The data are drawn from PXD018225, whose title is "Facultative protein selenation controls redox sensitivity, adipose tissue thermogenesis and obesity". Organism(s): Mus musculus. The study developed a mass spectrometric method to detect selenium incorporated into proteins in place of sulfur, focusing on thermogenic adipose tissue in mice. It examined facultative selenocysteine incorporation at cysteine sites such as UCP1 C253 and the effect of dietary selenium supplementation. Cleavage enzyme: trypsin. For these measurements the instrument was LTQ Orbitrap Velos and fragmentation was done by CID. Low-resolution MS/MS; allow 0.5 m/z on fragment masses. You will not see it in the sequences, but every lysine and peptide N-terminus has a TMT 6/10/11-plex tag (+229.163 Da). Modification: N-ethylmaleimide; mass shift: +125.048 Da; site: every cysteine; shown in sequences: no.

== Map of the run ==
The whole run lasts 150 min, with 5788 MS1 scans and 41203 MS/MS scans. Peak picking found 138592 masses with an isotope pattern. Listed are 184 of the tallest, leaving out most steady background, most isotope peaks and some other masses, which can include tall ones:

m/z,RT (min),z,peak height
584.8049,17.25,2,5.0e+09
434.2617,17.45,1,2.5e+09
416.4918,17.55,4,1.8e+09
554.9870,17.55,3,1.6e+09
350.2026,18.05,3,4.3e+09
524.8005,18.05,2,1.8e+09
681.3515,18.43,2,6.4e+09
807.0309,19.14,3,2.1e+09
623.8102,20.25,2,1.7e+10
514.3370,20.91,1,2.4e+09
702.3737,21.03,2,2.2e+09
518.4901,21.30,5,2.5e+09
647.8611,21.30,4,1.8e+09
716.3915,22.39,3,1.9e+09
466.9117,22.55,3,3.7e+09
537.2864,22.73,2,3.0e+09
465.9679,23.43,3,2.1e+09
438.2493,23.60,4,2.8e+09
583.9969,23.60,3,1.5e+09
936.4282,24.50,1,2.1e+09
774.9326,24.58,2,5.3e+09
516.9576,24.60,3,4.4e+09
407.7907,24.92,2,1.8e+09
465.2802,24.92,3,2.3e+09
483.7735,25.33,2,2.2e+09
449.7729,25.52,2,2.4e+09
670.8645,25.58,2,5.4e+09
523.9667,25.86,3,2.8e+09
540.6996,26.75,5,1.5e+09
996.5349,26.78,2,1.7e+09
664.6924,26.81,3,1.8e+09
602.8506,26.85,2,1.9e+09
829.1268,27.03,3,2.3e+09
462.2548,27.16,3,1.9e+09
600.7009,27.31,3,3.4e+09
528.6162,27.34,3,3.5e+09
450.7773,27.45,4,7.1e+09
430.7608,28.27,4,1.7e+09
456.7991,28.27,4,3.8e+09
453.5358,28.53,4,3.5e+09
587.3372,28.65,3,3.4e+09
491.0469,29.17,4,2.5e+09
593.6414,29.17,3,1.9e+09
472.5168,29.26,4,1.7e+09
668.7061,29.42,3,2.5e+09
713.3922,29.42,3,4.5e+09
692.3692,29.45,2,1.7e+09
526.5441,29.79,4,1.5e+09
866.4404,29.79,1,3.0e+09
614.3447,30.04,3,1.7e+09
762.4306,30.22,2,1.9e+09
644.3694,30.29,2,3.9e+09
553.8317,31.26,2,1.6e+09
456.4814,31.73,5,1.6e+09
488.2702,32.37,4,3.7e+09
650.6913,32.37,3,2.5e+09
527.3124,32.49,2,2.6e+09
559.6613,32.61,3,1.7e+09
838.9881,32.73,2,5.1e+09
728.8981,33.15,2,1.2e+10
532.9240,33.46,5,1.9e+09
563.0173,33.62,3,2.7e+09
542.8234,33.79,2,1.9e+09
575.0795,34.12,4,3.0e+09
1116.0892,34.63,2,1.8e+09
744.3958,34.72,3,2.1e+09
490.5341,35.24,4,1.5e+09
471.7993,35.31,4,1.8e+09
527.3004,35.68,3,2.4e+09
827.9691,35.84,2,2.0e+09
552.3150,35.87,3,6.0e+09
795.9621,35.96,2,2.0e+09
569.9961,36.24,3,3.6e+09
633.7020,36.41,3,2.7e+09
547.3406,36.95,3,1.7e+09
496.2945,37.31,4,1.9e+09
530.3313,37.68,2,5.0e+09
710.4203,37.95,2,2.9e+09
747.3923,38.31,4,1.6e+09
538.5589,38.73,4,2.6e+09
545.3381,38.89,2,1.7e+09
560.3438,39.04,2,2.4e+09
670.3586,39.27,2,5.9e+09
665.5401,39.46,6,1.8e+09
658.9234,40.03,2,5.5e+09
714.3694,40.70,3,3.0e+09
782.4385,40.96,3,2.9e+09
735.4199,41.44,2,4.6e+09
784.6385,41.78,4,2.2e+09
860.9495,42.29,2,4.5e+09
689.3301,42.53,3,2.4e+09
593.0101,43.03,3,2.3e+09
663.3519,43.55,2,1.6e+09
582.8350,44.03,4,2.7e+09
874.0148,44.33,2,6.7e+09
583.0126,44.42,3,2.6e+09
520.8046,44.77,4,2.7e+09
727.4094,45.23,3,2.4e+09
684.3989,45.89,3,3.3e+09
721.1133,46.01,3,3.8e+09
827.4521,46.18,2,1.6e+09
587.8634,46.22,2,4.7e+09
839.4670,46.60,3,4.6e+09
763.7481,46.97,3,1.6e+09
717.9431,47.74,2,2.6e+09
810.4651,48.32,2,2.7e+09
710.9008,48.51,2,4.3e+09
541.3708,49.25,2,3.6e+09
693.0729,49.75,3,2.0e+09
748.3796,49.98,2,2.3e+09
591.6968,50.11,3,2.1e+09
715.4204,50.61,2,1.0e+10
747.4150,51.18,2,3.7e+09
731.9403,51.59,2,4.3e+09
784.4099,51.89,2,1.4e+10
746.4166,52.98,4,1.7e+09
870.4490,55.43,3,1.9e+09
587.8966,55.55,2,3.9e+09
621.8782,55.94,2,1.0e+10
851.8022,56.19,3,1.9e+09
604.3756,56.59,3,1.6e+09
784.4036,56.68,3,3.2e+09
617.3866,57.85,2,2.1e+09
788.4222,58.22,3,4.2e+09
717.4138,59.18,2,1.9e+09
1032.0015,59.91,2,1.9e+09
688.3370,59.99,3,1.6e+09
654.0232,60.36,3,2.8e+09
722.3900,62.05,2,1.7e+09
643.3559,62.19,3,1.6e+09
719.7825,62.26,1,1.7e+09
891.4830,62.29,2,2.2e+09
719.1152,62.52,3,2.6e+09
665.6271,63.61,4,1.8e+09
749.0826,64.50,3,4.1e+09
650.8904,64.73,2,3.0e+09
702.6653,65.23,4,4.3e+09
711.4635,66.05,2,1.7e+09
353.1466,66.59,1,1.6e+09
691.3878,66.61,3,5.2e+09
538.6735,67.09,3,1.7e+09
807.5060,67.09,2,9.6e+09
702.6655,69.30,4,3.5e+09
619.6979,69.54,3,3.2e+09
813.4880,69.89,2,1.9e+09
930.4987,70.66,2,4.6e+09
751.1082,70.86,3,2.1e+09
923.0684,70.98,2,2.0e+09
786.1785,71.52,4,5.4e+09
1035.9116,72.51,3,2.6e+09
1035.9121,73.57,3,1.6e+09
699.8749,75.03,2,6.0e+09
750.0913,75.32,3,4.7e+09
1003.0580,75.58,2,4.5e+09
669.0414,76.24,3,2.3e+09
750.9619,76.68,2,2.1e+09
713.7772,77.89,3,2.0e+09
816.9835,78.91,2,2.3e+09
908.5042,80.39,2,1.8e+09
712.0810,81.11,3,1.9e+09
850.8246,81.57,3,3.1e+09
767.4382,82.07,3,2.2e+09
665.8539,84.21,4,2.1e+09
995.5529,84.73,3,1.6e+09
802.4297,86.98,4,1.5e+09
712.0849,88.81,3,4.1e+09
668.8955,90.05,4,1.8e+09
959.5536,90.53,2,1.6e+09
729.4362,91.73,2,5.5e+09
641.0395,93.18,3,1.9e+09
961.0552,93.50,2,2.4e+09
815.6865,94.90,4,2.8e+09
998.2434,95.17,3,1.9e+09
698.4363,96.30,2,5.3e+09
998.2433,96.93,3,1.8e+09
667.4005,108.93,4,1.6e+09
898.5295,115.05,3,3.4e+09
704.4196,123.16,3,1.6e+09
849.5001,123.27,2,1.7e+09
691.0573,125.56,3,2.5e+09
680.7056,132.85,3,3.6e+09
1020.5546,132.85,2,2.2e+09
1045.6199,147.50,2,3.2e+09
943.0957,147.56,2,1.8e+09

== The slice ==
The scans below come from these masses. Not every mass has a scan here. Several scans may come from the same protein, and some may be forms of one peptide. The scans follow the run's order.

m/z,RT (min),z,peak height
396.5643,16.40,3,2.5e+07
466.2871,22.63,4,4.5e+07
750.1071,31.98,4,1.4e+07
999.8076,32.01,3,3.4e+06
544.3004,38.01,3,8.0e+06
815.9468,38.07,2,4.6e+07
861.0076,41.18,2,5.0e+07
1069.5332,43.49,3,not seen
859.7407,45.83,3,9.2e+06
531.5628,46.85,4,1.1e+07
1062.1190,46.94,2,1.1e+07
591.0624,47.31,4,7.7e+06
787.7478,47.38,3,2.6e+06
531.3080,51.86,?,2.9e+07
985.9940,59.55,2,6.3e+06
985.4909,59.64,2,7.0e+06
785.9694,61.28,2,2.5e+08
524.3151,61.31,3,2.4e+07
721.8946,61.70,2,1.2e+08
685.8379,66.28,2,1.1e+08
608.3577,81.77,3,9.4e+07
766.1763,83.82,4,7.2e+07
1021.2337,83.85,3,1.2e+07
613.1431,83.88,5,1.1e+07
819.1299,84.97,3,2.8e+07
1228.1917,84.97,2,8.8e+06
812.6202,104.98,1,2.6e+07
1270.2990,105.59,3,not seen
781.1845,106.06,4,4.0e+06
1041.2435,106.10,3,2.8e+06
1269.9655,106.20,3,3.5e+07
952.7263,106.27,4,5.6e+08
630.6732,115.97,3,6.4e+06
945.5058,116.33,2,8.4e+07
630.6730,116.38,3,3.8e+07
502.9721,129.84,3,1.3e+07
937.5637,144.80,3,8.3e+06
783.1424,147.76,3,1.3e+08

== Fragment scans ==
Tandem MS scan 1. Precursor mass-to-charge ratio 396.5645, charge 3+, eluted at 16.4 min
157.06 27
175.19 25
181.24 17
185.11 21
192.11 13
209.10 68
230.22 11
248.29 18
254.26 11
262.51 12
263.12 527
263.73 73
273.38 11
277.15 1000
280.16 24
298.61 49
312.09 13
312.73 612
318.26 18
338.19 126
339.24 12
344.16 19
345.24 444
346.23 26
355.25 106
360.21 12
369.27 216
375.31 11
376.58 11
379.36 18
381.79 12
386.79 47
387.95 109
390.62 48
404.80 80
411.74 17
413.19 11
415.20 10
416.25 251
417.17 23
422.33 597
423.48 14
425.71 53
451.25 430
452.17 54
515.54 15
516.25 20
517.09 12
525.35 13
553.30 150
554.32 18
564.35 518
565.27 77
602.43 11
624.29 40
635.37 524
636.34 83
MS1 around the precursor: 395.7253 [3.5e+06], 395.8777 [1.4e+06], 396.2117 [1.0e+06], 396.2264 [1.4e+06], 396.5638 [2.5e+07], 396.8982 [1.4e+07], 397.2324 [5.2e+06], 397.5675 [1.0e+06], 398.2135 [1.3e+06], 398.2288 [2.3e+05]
Annotated peaks: 277.15 b3++; 312.73 b4++; 422.33 y7++; 635.37 y5+; 564.35 y4+; 345.24 b1+; 451.25 y3+; 416.25 b2+; 369.27 b5++; 553.30 b3+; 338.19 y2+; 636.34 y5+ isotope; 565.27 y4+ isotope; 452.17 y3+ isotope; 425.71 b6++; 386.79 y6++; 624.29 b4+; 157.06 y1-H2O+; 175.19 y1+; 417.17 b2+ isotope; 554.32 b3+ isotope
Likeliest peptide: DAHALIYR (0.99)
Protein: Large ribosomal subunit protein mL39 (Mrpl39, Q9JKF7)

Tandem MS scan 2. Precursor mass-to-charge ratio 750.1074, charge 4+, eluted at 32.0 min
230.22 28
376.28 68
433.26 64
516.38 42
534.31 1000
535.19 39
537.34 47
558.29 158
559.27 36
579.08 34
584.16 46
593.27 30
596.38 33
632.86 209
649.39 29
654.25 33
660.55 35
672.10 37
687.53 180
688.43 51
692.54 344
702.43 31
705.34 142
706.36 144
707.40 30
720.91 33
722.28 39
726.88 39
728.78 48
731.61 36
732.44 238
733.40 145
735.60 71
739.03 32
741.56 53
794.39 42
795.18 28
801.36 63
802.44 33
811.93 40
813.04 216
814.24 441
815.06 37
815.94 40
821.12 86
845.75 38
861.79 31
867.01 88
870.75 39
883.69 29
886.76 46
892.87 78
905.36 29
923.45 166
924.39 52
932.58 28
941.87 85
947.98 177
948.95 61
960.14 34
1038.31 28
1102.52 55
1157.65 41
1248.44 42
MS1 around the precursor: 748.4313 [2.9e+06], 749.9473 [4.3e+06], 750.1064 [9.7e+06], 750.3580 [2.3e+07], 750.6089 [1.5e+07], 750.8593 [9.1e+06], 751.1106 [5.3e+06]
Annotated peaks: 814.24 y19+++; 692.54 b15+++; 813.04 y13++; 632.86 y15+++; 687.53 b9++; 923.45 y7+; 558.29 b3+; 821.12 b18+++; 941.87 b21+++; 433.26 y3-NH3+; 801.36 b5+; 924.39 y7+ isotope; 537.34 y4+; 1248.44 y10+; 794.39 y6+; 731.61 y12++; 559.27 b3+ isotope; 802.44 b5+ isotope; 905.36 y7-H2O+
Likeliest peptide: NVDNEWDRDYGRPLDEQESQFR (0.99)
Protein: YLP motif-containing protein 1 (Ylpm1, D3YWX2)

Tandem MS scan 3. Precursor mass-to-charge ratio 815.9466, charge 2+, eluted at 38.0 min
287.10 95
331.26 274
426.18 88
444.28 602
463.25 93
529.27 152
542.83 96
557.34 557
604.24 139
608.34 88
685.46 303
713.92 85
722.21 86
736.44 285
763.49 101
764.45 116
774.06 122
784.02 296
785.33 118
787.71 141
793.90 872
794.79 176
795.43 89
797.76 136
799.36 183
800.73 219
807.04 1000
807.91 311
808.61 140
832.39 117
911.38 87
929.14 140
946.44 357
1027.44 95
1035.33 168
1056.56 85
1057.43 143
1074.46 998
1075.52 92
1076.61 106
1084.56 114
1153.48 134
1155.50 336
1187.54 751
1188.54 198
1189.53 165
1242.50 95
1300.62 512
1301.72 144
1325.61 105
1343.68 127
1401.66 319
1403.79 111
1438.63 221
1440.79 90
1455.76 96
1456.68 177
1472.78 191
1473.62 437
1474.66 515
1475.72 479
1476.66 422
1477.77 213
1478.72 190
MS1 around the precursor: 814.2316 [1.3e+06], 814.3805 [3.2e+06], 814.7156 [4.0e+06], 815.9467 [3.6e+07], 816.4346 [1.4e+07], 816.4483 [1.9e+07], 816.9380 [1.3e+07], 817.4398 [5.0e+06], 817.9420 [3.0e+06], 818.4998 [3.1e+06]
Annotated peaks: 807.04 parent-H2O++; 1074.46 y9+; 1187.54 y10+; 444.28 b2+; 557.34 b3+; 1300.62 y11+; 946.44 y8+; 1155.50 b8+; 685.46 b4+; 331.26 b1+; 1438.63 b11-H2O+; 1188.54 y10+ isotope; 799.36 b5+; 1456.68 b11+; 529.27 a3+ or y5-H2O+; 1301.72 y11+ isotope; 1057.43 y9-NH3+; 604.24 y6+; 1343.68 b10+; 832.39 y7+; 1084.56 b7+; 1325.61 b10-H2O+; 1027.44 b6+; 1242.50 b9+; 1075.52 y9+ isotope; 426.18 b2-H2O+
Likeliest peptide: TLIQNCGASTIR (0.99)
Protein: T-complex protein 1 subunit gamma (Cct3, P80318)

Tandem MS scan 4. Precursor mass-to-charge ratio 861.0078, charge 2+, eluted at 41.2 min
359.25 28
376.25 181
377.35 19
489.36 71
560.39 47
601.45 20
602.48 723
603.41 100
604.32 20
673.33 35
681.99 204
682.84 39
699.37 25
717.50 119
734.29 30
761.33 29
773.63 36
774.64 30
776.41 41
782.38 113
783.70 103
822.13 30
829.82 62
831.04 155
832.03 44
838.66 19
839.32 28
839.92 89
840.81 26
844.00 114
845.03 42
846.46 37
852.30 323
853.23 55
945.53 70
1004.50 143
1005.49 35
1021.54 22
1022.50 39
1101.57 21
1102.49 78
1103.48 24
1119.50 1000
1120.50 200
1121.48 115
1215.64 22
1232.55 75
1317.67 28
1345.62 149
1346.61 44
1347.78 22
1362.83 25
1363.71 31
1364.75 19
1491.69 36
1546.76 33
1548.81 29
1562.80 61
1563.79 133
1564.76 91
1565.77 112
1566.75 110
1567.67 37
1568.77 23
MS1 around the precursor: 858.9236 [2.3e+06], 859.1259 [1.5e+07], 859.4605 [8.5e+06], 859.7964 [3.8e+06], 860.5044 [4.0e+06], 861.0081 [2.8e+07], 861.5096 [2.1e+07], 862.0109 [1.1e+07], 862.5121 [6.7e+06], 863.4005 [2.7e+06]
Annotated peaks: 1119.50 b7+; 602.48 y3+; 852.30 parent-H2O++; 681.99 y9++; 1120.50 b7+ isotope; 376.25 y1+; 1345.62 b9+; 1004.50 b6+; 717.50 y4+; 603.41 y3+ isotope; 1102.49 b7-NH3+; 1232.55 b8+; 489.36 y2+; 945.53 y6+; 1346.61 b9+ isotope; 776.41 b4+; 846.46 y5+; 1005.49 b6+ isotope; 1317.67 a9+; 1362.83 y9+; 699.37 y4-H2O+; 1103.48 b7-NH3+ isotope; 377.35 y1+ isotope
Likeliest peptide: EFNRVEDIIK (0.99)
Protein: Collagen alpha-1(XII) chain (Col12a1, Q60847)

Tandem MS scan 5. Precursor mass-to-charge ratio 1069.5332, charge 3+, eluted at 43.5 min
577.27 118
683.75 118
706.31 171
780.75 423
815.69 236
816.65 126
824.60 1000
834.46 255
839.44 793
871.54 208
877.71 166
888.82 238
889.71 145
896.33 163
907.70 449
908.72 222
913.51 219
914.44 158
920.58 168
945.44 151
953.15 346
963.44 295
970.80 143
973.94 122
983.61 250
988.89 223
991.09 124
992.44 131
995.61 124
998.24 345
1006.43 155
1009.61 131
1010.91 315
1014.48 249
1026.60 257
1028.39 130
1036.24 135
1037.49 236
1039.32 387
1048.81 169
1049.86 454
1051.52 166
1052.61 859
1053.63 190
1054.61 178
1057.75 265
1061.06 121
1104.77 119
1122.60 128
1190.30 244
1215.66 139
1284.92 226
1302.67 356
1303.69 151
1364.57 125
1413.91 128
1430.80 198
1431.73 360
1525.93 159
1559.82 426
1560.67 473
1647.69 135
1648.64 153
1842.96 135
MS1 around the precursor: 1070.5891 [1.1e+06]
Annotated peaks: 824.60 y14++; 1560.67 b14+ isotope; 1559.82 b14+; 780.75 b14++; 1302.67 b12+; 953.15 y16++; 963.44 y6+; 834.46 y5+; 888.82 y15++; 871.54 b7+; 1430.80 b13+; 706.31 y4+; 877.71 b16-H2O++; 1648.64 y14+ isotope; 945.44 y6-H2O+; 1303.69 b12+ isotope; 1842.96 b17+; 1647.69 y14+; 1122.60 b22++; 1364.57 y11+
Likeliest peptide: GLGDGIESSGTVQEPDAGGSSLEQDSQK (0.90)
Protein: Scavenger receptor class F member 1 (Scarf1, Q5ND28)

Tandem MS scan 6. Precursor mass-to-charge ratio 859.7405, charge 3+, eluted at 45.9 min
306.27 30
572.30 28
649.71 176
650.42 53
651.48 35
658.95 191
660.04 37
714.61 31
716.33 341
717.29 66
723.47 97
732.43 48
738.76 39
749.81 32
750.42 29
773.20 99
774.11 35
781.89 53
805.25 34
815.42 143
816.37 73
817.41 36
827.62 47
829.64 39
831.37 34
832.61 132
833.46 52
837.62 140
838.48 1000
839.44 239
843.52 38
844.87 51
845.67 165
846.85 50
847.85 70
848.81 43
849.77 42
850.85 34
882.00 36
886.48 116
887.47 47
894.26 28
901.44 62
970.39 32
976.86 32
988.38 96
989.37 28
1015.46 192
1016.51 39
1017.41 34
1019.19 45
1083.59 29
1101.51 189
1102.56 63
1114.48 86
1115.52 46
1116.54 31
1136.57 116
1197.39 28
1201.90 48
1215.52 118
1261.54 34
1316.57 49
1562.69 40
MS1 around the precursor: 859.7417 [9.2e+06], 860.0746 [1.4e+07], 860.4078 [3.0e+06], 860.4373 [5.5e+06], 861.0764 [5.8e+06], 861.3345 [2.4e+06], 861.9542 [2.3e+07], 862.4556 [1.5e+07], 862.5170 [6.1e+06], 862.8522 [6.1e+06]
Annotated peaks: 838.48 y15++; 716.33 y6+; 1015.46 y9+; 658.95 b9++ or y5+; 1101.51 b7+; 815.42 y7+; 837.62 b12-H2O++; 1215.52 b8+; 1136.57 b18++; 886.48 y8+; 773.20 b4+; 723.47 b10-H2O++; 988.38 b6+; 1114.48 y10+; 816.37 y7+ isotope; 717.29 y6+ isotope; 1102.56 b7+ isotope; 901.44 b5+; 781.89 b11++; 1316.57 b9+; 732.43 b10++; 887.47 y8+ isotope; 1115.52 y10+ isotope; 1562.69 b11+; 738.76 y13++; 1016.51 y9+ isotope; 882.00 b13++; 774.11 b4+ isotope; 1261.54 y11+; 970.39 b6-H2O+; 306.27 y2+; 1083.59 b7-H2O+; 572.30 y4+; 989.37 b6+ isotope
Likeliest peptide: LCSDQSLNTM(+15.99)VEAVGSHEMR (0.99)
Protein: Perilipin-4 (Plin4, O88492)

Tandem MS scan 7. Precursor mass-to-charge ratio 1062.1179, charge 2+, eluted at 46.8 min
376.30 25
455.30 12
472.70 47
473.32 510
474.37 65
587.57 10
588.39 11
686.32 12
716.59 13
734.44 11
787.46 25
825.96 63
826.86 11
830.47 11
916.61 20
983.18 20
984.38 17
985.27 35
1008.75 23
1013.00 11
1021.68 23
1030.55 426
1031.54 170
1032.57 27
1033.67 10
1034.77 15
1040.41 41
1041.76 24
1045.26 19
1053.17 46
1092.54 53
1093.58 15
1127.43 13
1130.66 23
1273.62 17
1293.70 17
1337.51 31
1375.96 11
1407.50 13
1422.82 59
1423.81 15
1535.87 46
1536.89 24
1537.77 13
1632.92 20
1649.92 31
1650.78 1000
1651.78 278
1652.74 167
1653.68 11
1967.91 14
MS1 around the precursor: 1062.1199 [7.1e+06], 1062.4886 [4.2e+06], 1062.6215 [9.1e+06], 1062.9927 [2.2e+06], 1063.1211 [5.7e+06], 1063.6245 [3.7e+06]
Annotated peaks: 1650.78 b10+; 473.32 y2+; 1651.78 b10+ isotope; 474.37 y2+ isotope; 825.96 b10++; 1422.82 b8+; 1092.54 y7+; 1535.87 b9+; 1053.17 parent-H2O++; 376.30 y1+; 1130.66 b6+; 1632.92 b10-H2O+; 916.61 b4+; 1293.70 b7+; 1093.58 y7+ isotope; 1423.81 b8+ isotope; 455.30 y2-H2O+; 588.39 y3+; 830.47 y5+
Likeliest peptide: KESLDVYELDPK (0.99)
Protein: Acid ceramidase (Asah1, Q9WV54)

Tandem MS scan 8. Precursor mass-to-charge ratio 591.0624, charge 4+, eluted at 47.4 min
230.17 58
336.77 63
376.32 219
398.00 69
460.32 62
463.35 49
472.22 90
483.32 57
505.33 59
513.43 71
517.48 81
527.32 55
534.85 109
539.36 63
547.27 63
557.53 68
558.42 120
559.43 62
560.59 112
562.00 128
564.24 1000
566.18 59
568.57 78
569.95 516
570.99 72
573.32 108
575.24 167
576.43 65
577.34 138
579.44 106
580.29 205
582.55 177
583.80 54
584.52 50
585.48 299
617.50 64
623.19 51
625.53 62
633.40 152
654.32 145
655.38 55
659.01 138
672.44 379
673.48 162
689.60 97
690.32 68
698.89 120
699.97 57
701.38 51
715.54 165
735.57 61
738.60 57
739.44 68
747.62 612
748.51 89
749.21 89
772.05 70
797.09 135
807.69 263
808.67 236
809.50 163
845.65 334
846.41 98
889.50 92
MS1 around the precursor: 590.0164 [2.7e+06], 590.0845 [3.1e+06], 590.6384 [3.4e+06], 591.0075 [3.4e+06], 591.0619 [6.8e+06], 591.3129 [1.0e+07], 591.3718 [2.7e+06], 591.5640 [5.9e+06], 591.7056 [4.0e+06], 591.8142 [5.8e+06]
Annotated peaks: 564.24 y14+++; 747.62 y12++; 672.44 b4+; 845.65 y14++; 585.48 b3+; 673.48 b4+ isotope; 633.40 y10++; 797.09 y13++; 472.22 b2+
Likeliest peptide: EILSPVDIIDRNNHHNM(+15.99)V (0.98)
Protein: Phospholipid phosphatase 3 (Plpp3, Q99JY8)

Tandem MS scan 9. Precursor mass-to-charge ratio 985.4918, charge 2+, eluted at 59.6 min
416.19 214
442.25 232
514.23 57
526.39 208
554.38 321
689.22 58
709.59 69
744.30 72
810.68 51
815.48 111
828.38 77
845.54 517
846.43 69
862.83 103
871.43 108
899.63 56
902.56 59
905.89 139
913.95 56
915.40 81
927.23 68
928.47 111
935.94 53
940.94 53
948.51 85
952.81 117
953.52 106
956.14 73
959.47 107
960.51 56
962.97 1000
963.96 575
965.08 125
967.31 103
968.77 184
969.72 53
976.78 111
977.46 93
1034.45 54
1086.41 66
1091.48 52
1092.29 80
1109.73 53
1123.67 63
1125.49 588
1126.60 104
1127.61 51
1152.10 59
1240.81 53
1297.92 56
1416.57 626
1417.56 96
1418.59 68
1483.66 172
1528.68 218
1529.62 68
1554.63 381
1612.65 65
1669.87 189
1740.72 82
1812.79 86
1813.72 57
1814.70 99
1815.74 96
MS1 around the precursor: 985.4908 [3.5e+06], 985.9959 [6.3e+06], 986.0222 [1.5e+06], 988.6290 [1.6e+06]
Annotated peaks: 1416.57 y11+; 1125.49 b8+; 845.54 y7+; 1554.63 b12+; 554.38 b4+; 416.19 y3+; 526.39 a4+; 1669.87 y14+; 976.78 parent-H2O++; 1126.60 b8+ isotope; 1417.56 y11+ isotope; 977.46 parent-NH3++; 828.38 y7-NH3+; 846.43 y7+ isotope; 1612.65 y13+; 514.23 y4-NH3+; 1091.48 y9+
Likeliest peptide: AGPVPCMDNTVDLQR (0.99)
Protein: Interleukin-3 receptor subunit alpha (Il3ra, P26952)

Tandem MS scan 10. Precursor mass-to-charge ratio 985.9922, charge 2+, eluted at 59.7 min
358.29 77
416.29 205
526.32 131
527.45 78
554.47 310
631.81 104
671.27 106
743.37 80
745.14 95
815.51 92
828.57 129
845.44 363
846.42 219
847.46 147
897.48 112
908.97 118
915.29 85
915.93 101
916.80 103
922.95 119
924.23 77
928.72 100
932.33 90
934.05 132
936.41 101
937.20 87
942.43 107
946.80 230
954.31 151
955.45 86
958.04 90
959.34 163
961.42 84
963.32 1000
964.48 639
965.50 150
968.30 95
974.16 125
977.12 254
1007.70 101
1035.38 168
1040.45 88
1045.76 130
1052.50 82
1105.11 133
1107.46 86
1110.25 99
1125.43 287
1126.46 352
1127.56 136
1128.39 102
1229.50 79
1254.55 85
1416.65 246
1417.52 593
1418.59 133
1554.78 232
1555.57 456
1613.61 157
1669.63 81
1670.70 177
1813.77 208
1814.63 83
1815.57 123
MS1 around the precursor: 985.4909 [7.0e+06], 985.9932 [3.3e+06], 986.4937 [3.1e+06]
Annotated peaks: 845.44 y7+; 554.47 b4+; 1125.43 b8+; 1416.65 y11+; 1554.78 b12+; 846.42 y7+ isotope; 416.29 y3+; 526.32 a4+; 1107.46 b8-H2O+; 358.29 b2+
Likeliest peptide: AGPVPCMDNTVDLQR at M+1 (0.55) or anything else (0.45)
Protein: Interleukin-3 receptor subunit alpha (Il3ra, P26952), if the peptide is right

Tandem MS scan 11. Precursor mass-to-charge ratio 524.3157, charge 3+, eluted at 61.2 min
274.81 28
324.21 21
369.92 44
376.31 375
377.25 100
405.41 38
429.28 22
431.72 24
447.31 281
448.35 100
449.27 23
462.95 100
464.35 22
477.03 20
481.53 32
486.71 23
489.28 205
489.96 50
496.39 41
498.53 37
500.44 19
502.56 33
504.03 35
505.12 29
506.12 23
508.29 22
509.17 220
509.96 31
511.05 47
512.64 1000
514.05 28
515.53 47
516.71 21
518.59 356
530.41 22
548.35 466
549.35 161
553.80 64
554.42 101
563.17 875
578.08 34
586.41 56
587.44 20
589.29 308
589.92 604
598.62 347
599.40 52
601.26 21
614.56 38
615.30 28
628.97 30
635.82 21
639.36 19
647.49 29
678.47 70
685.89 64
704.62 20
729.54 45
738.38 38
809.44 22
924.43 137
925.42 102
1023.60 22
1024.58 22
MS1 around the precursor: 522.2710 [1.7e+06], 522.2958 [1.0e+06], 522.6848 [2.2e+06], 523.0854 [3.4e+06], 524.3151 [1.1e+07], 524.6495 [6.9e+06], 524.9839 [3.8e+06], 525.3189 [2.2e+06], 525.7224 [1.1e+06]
Annotated peaks: 512.64 b7++; 563.17 b8++; 548.35 y3+; 376.31 y1+; 518.59 parent-H2O+++; 598.62 b9++; 447.31 y2+; 549.35 y3+ isotope; 924.43 b6+; 925.42 b6+ isotope; 462.95 b6++; 738.38 b4+; 647.49 y4+; 809.44 b5+; 1023.60 b7+; 429.28 y2-H2O+; 639.36 b3+
Likeliest peptide: FVYVADVTAK (0.99)
Protein: Serum paraoxonase/lactonase 3 (Pon3, Q62087)

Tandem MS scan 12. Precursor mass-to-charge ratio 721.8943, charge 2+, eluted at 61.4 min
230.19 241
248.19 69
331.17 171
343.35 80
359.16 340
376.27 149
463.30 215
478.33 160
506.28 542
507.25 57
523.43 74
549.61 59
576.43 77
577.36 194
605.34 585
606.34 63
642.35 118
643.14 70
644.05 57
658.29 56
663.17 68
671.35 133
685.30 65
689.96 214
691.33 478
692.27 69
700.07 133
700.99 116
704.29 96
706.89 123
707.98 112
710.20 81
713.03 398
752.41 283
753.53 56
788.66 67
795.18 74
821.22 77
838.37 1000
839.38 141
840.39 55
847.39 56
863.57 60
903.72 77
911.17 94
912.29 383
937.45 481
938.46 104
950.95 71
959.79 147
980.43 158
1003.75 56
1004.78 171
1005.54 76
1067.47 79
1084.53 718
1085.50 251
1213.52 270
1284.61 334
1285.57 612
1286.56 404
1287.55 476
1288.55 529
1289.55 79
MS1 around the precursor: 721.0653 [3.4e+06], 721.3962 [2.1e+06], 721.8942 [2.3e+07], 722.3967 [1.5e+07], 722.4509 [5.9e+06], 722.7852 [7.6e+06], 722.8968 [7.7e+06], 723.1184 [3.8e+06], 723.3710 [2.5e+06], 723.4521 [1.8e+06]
Annotated peaks: 838.37 y4+; 1084.53 y6+; 605.34 b3+; 506.28 b2+; 937.45 y5+; 691.33 y3+; 713.03 parent-H2O++; 359.16 b1+; 752.41 b4+; 1085.50 y6+ isotope; 463.30 y2+; 577.36 a3+; 331.17 a1+; 478.33 a2+; 980.43 b5+; 376.27 y1+; 839.38 y4+ isotope; 938.46 y5+ isotope; 692.27 y3+ isotope; 606.34 b3+ isotope; 507.25 b2+ isotope; 753.53 b4+ isotope
Likeliest peptide: EFVFCSK (0.99)
Protein: Large ribosomal subunit protein bL35m (Mrpl35, Q9CQL6)

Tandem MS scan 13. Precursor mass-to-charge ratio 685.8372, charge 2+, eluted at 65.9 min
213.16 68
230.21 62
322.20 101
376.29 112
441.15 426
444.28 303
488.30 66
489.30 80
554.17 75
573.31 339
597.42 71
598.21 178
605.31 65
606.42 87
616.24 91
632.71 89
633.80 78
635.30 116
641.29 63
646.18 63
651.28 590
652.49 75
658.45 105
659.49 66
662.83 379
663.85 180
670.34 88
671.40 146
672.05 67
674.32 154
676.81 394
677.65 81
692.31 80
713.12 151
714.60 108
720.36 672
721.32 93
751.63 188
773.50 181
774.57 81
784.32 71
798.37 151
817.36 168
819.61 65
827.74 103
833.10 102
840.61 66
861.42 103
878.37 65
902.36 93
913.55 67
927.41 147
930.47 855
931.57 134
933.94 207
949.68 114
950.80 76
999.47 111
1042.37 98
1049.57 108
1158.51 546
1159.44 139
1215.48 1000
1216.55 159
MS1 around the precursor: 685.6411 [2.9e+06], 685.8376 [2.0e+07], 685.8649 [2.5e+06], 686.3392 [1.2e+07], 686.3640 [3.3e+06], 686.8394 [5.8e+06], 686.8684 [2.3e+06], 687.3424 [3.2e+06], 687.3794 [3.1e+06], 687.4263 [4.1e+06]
Annotated peaks: 1215.48 b8+; 930.47 b6+; 720.36 b4+; 651.28 y5+; 1158.51 b7+; 441.15 y3+; 676.81 parent-H2O++; 573.31 b3+; 444.28 b2+; 817.36 b5+; 1216.55 b8+ isotope; 798.37 y6+; 927.41 y7+; 1159.44 b7+ isotope; 931.57 b6+ isotope; 1042.37 y8+; 721.32 b4+ isotope; 554.17 y4+; 213.16 y2+; 913.55 b6-NH3+
Likeliest peptide: VDEFPLCGH (0.99)
Protein: Large ribosomal subunit protein uL16 (Rpl10, Q6ZWV3) (or a close relative)

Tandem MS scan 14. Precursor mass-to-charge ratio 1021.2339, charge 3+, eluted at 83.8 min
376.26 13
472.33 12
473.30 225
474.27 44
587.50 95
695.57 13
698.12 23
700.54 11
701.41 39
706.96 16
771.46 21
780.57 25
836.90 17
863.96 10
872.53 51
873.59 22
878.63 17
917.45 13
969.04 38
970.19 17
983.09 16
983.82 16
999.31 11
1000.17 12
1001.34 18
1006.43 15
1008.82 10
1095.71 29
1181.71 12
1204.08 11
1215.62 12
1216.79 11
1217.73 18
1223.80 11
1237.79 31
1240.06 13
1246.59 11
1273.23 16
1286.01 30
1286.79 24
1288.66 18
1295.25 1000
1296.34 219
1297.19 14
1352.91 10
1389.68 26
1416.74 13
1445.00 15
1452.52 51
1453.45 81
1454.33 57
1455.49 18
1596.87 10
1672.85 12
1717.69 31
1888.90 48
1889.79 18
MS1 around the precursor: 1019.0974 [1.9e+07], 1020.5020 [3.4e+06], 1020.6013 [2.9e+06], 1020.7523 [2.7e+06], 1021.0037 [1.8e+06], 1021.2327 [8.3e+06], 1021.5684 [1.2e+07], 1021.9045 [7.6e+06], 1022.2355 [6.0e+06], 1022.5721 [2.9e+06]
Annotated peaks: 1295.25 b15++; 473.30 y2+; 587.50 b1+ or y5++; 872.53 b4+; 1888.90 b12+; 474.27 y2+ isotope; 1237.79 b14++; 1286.01 b15-H2O++; 1095.71 y13++; 1389.68 y7+; 780.57 b9++; 873.59 b4+ isotope; 771.46 b9-H2O++; 1889.79 b12+ isotope
Likeliest peptide: KIGDEYFTFITDCKDPK (0.99)
Protein: T-complex protein 1 subunit gamma (Cct3, P80318)

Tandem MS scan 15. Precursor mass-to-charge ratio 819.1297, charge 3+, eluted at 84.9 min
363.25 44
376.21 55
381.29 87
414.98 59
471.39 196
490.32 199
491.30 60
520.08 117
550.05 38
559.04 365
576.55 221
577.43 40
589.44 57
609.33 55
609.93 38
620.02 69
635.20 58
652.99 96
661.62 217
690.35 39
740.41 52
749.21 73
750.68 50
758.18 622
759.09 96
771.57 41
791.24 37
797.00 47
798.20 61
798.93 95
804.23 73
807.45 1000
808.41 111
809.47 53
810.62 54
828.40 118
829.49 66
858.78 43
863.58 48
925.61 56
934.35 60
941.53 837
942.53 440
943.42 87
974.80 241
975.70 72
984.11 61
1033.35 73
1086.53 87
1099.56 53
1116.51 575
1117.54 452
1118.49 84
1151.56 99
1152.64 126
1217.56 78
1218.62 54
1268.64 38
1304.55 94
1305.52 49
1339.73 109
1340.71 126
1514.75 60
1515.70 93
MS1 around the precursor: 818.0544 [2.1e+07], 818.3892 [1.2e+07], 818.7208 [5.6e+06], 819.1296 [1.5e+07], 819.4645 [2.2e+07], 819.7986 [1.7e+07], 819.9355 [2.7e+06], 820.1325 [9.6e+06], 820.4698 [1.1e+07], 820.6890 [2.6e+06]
Annotated peaks: 941.53 b8+; 758.18 y11++; 1116.51 y7+; 1117.54 y7+ isotope; 942.53 b8+ isotope; 559.04 y7++; 576.55 b10++; 661.62 b12-H2O++; 490.32 y2+; 471.39 b8++; 828.40 b7+; 520.08 b9++; 1339.73 b12+; 1151.56 b10+; 652.99 y9++; 1304.55 y9+; 1217.56 y8+; 620.02 b11++; 829.49 b7+ isotope; 1514.75 y11+; 491.30 y2+ isotope; 589.44 y3+; 376.21 y1+; 609.33 y8++; 1218.62 y8+ isotope; 1099.56 y7-NH3+; 1305.52 y9+ isotope; 690.35 y4+
Likeliest peptide: QATLGAGLPISTPCTTVNK (0.99)
Protein: Acetyl-CoA acetyltransferase, mitochondrial (Acat1, Q8QZT1)

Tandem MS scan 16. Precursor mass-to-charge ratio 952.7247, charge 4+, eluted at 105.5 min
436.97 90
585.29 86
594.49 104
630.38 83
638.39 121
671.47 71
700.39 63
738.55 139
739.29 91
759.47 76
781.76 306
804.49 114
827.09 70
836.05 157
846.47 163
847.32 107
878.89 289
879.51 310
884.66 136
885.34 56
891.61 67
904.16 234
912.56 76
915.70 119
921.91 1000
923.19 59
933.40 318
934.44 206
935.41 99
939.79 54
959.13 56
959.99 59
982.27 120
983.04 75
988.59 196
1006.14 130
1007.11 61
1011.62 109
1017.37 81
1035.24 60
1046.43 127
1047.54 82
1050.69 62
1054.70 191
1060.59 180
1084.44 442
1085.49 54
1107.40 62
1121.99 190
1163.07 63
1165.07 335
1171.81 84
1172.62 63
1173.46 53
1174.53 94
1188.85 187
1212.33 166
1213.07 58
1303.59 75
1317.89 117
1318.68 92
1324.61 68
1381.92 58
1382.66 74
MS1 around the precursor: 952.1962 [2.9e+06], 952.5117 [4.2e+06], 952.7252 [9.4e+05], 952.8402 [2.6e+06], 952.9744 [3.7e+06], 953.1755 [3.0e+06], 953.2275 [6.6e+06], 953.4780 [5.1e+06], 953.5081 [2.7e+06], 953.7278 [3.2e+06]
Annotated peaks: 921.91 b19+++; 933.40 y9+; 781.76 b16+++; 878.89 b18+++; 934.44 y9+ isotope; 846.47 y8+; 836.05 b17+++; 738.55 b15+++; 1006.14 b13++ or y18-NH3++; 1046.43 y10+; 1317.89 b18++; 847.32 y8+ isotope; 1174.53 y11+; 436.97 b4++; 1171.81 b16++; 630.38 y6+ or a2+; 1047.54 y10+ isotope; 1017.37 b22+++; 759.47 y7+; 1303.59 y12+; 1381.92 b19++
Likeliest peptide: AKVDEFPLCGHMVSDEYEQLSSEALEAAR (0.99)
Protein: Large ribosomal subunit protein uL16 (Rpl10, Q6ZWV3) (or a close relative)

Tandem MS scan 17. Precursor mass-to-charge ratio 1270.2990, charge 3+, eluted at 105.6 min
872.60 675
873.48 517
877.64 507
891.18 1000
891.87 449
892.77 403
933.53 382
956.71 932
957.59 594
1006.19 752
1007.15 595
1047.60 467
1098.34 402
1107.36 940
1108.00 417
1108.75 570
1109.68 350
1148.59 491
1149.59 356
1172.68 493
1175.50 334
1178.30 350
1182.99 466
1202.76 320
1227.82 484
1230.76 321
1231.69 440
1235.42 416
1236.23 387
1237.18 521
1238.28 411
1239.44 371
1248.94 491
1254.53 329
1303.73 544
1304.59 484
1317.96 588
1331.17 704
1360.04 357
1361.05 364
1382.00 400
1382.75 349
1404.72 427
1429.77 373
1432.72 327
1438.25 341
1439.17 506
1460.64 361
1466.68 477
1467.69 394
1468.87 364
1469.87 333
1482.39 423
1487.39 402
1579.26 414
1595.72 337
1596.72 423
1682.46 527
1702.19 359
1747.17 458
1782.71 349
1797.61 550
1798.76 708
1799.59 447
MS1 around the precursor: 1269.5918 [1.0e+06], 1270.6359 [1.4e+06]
Annotated peaks: 1107.36 b15++; 956.71 b12++; 872.60 b4+; 1317.96 b18++; 1303.73 y12+; 1148.59 b6+; 1304.59 y12+ isotope; 1466.68 y13+; 1382.00 b19++; 1467.69 y13+ isotope; 933.53 y9+; 1149.59 b6+ isotope; 1438.25 b20++; 1595.72 y14+
Likeliest peptide: AKVDEFPLCGHMVSDEYEQLSSEALEAAR at M+1 (0.75) or AKVDEFPLCGHMVSDEYEQ(+0.98)LSSEALEAAR (0.10) or anything else (0.15)
Deamidation and a 13C precursor both add about 1 Da.
Protein: Large ribosomal subunit protein uL16 (Rpl10, Q6ZWV3) (or a close relative)

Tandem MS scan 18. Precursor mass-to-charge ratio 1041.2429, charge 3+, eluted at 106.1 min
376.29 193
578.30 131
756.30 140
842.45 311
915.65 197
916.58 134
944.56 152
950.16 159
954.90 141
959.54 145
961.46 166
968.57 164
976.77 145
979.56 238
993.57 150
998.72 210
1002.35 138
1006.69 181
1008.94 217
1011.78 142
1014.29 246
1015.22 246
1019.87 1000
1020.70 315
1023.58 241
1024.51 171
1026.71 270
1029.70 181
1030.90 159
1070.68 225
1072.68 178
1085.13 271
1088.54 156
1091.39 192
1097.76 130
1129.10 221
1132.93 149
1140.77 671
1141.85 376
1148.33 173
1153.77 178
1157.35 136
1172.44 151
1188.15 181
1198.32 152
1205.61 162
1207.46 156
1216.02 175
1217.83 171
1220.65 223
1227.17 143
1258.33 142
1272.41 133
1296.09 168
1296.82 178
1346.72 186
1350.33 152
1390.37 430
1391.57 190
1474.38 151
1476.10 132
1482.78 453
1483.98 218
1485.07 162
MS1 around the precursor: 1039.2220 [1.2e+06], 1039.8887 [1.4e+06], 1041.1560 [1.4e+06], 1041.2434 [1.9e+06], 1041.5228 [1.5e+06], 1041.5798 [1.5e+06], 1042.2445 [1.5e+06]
Annotated peaks: 1140.77 y18++; 1390.37 y23++; 842.45 b6+; 979.56 y7+; 1129.10 b18++; 915.65 b14++; 376.29 y1+; 1091.39 y17++; 1346.72 y22++; 1006.69 b16-H2O++; 1216.02 b20++; 1296.09 y21++; 961.46 y7-H2O+; 1205.61 y9+; 950.16 b15-H2O++; 1198.32 y19++; 578.30 y3+
Likeliest peptide: ISTPVDVNNREMMLSIINSSITTK (0.99)
Protein: T-complex protein 1 subunit gamma (Cct3, P80318)

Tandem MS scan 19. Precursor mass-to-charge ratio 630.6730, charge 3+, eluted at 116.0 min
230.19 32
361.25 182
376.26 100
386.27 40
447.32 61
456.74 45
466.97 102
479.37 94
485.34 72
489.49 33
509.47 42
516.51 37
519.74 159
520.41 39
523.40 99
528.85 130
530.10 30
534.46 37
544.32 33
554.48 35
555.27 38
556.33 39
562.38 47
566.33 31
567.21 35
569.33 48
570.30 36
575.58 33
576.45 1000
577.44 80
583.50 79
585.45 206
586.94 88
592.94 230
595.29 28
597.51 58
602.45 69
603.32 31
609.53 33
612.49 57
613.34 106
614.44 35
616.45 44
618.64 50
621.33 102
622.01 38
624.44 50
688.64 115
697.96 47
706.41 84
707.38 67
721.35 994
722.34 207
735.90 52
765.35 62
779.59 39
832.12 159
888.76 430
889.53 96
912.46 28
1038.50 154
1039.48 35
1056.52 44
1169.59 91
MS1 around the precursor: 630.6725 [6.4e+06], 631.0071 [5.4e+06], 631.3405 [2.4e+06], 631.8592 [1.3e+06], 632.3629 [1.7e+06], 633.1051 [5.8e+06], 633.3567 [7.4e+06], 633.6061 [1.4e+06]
Annotated peaks: 576.45 b9-H2O++; 721.35 y7+; 722.34 y7+ isotope; 585.45 b9++; 361.25 y7++; 519.74 b8-H2O++; 1038.50 b8-H2O+; 528.85 b8++; 1169.59 b9+; 765.35 b5+; 735.90 b12++; 624.44 y6+; 1056.52 b8+; 779.59 b13++; 567.21 y5+; 1039.48 b8-H2O+ isotope; 912.46 b6+
Likeliest peptide: TLSSFFGSLPGFSSAR (0.90)
Protein: Perilipin-4 (Plin4, O88492)

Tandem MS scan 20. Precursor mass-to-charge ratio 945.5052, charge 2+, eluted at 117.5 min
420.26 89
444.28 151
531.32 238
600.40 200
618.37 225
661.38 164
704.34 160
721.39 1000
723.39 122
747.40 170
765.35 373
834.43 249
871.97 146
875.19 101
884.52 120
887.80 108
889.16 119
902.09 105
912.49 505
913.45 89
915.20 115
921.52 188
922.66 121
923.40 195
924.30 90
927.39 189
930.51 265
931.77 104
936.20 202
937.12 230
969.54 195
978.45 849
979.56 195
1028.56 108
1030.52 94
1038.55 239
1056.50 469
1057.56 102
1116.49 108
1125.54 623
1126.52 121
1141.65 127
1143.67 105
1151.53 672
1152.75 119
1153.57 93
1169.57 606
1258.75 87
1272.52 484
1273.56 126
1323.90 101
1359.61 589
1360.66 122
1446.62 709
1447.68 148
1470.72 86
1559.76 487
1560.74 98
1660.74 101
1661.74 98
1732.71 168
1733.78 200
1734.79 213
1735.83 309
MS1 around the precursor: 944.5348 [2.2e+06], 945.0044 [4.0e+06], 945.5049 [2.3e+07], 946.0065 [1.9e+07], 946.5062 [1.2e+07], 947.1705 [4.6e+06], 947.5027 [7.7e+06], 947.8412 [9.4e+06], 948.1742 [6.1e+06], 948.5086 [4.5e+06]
Same neutral mass as scan 19, in a different charge state, but 2 min later. The peaks in common include scan 19's b5+, b6+, b8+, b9+ and y7+.
Annotated peaks: 721.39 y7+; 978.45 y10+; 1446.62 y14+; 1151.53 b9-H2O+; 1125.54 y11+; 1169.57 b9+; 1359.61 y13+; 912.49 b6+; 1559.76 y15+; 1272.52 y12+; 1056.50 b8+; 765.35 b5+; 834.43 y8+; 1038.55 b8-H2O+; 531.32 b3+; 618.37 b4+; 600.40 b4-H2O+; 969.54 b7+; 979.56 y10+ isotope; 921.52 y9+; 747.40 b5-H2O+; 704.34 y7-NH3+; 444.28 b2+; 1447.68 y14+ isotope; 1141.65 a9+; 1273.56 y12+ isotope; 1360.66 y13+ isotope; 922.66 y9+ isotope; 1126.52 y11+ isotope; 884.52 a6+; 1028.56 a8+; 1057.56 b8+ isotope; 1560.74 y15+ isotope; 913.45 b6+ isotope; 420.26 y4+; 1470.72 b12+
Likeliest peptide: TLSSFFGSLPGFSSAR (0.99)
Protein: Perilipin-4 (Plin4, O88492)

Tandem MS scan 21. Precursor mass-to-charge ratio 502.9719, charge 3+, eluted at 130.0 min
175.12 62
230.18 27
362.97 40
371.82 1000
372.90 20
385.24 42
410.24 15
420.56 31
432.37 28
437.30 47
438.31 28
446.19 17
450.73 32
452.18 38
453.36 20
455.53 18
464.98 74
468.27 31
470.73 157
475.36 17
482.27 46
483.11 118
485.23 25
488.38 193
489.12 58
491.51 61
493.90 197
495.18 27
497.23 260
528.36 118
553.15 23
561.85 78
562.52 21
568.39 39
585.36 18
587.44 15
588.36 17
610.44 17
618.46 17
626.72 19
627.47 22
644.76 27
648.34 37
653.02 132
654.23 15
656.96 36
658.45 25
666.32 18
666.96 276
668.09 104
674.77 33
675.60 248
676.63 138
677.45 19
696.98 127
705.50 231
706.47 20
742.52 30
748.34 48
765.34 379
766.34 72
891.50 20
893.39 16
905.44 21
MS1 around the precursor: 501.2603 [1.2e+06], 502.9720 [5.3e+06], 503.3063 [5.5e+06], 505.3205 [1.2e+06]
Annotated peaks: -
Likeliest peptide: unknown

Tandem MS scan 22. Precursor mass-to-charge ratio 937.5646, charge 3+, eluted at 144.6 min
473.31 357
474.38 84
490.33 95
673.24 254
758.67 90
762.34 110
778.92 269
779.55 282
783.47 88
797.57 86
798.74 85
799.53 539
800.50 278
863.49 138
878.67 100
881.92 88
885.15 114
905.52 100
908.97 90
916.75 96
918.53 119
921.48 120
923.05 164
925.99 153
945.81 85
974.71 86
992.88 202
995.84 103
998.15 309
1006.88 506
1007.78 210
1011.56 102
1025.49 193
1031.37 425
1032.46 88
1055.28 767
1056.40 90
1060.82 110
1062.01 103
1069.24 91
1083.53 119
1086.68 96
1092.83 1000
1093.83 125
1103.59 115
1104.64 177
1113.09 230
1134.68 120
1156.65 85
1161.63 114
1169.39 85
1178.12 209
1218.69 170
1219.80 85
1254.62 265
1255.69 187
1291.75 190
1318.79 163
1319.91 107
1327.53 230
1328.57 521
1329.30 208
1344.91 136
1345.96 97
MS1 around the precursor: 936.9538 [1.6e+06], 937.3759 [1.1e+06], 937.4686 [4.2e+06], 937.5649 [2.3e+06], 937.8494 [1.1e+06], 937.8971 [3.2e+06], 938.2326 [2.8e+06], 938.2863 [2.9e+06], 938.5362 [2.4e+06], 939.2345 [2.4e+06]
Annotated peaks: 1055.28 b15++; 799.53 y5+; 1006.88 b14++; 473.31 y2-NH3+; 800.50 y5+ isotope; 778.92 y10++; 1254.62 b9+; 1025.49 y14++; 1255.69 b9+ isotope; 1104.64 b16++; 863.49 b6+; 1344.91 y8+; 762.34 b5+; 1060.82 y15++; 1345.96 y8+ isotope; 490.33 y2+; 974.71 y13++; 1156.65 y6+; 474.38 y2-NH3+ isotope
Likeliest peptide: NLSFATIYDVLSTKPVLNK (0.99)
Protein: Acid ceramidase (Asah1, Q9WV54)

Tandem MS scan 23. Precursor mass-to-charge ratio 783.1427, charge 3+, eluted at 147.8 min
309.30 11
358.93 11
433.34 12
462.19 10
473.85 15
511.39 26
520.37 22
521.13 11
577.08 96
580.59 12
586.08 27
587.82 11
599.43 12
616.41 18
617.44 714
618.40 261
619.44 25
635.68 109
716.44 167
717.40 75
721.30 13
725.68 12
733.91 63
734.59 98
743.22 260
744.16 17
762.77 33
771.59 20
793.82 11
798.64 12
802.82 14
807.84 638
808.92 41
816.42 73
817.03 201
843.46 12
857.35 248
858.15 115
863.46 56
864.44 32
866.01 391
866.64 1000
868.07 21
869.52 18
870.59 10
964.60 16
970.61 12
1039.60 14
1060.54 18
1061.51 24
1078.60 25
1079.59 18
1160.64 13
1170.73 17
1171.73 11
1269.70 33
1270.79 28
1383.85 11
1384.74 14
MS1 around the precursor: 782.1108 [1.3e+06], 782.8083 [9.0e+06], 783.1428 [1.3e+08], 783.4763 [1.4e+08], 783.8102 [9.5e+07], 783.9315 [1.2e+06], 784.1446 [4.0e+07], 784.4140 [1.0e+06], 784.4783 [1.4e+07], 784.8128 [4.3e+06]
Annotated peaks: 617.44 y4+; 807.84 b13-H2O++; 866.01 b14++; 618.40 y4+ isotope; 743.22 b12++; 716.44 y5+; 635.68 b10++; 577.08 b9-H2O++; 717.40 y5+ isotope; 816.42 b13++; 733.91 b12-H2O++; 863.46 y6+; 1269.70 b10+; 864.44 y6+ isotope; 1270.79 b10+ isotope; 586.08 b9++; 1078.60 y8+; 1061.51 y8-NH3+; 520.37 y3+; 1079.59 y8+ isotope
Likeliest peptide: ILVNSITSLVNTFVPSGK (0.99)
Protein: Acid ceramidase (Asah1, Q9WV54)

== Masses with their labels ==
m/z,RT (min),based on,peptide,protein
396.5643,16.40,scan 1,DAHALIYR,Mrpl39
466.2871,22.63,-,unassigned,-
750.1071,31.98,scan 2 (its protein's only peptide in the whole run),NVDNEWDRDYGRPLDEQESQFR,Ylpm1 (rests on one peptide)
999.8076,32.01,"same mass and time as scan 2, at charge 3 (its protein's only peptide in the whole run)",NVDNEWDRDYGRPLDEQESQFR,Ylpm1 (rests on one peptide)
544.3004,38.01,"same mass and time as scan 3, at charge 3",TLIQNCGASTIR,Cct3
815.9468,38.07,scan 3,TLIQNCGASTIR,Cct3
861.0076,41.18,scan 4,EFNRVEDIIK,Col12a1
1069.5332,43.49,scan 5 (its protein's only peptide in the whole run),GLGDGIESSGTVQEPDAGGSSLEQDSQK,Scarf1 (rests on one peptide)
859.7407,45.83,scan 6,LCSDQSLNTM(+15.99)VEAVGSHEMR,Plin4
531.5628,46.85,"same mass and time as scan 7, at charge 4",KESLDVYELDPK,Asah1
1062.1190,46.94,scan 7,KESLDVYELDPK,Asah1
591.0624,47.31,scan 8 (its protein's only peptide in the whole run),EILSPVDIIDRNNHHNM(+15.99)V,Plpp3 (rests on one peptide)
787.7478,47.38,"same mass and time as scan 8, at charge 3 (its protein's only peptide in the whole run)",EILSPVDIIDRNNHHNM(+15.99)V,Plpp3 (rests on one peptide)
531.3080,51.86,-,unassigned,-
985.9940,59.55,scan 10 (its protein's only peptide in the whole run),AGPVPCMDNTVDLQR at M+1 (uncertain),"Il3ra, if the peptide is right (rests on one peptide)"
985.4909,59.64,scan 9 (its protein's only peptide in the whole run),AGPVPCMDNTVDLQR,Il3ra (rests on one peptide)
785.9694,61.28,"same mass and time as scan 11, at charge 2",FVYVADVTAK,Pon3
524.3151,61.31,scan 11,FVYVADVTAK,Pon3
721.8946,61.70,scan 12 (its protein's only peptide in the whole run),EFVFCSK,Mrpl35 (rests on one peptide)
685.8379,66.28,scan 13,VDEFPLCGH,Rpl10 (or a close relative)
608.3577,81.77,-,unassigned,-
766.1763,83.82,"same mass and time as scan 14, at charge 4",KIGDEYFTFITDCKDPK,Cct3
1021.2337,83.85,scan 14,KIGDEYFTFITDCKDPK,Cct3
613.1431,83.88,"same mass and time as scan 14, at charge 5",KIGDEYFTFITDCKDPK,Cct3
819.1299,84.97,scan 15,QATLGAGLPISTPCTTVNK,Acat1
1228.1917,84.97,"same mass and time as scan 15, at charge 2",QATLGAGLPISTPCTTVNK,Acat1
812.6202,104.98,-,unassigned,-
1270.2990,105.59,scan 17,AKVDEFPLCGHMVSDEYEQLSSEALEAAR at M+1 (uncertain),Rpl10 (or a close relative)
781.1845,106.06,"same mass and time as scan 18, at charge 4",ISTPVDVNNREMMLSIINSSITTK,Cct3
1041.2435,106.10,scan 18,ISTPVDVNNREMMLSIINSSITTK,Cct3
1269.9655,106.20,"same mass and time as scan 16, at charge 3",AKVDEFPLCGHMVSDEYEQLSSEALEAAR,Rpl10 (or a close relative)
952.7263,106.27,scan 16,AKVDEFPLCGHMVSDEYEQLSSEALEAAR,Rpl10 (or a close relative)
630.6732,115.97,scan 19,TLSSFFGSLPGFSSAR,Plin4
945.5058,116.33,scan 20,TLSSFFGSLPGFSSAR,Plin4
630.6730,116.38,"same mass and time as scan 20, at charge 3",TLSSFFGSLPGFSSAR,Plin4
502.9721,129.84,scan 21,unassigned,-
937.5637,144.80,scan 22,NLSFATIYDVLSTKPVLNK,Asah1
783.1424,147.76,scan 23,ILVNSITSLVNTFVPSGK,Asah1

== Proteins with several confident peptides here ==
- Scans 3, 14 and 18: 3 peptides of T-complex protein 1 subunit gamma (Cct3, P80318). These scans cover residues 140-163, 354-370 and 450-461 of its 545 residues.
- Scans 6, 19 and 20: 2 peptides of Perilipin-4 (Plin4, O88492). These scans cover residues 18-33 and 1279-1298 of its 1403 residues.
- Scans 7, 22 and 23: 3 peptides of Acid ceramidase (Asah1, Q9WV54). These scans cover residues 74-91, 298-309 and 347-365 of its 394 residues.
- Scans 13, 16 and 17: 2 peptides of Large ribosomal subunit protein uL16 (Rpl10, Q6ZWV3). These scans cover residues 41-69 of its 214 residues. Each could also come from a close relative.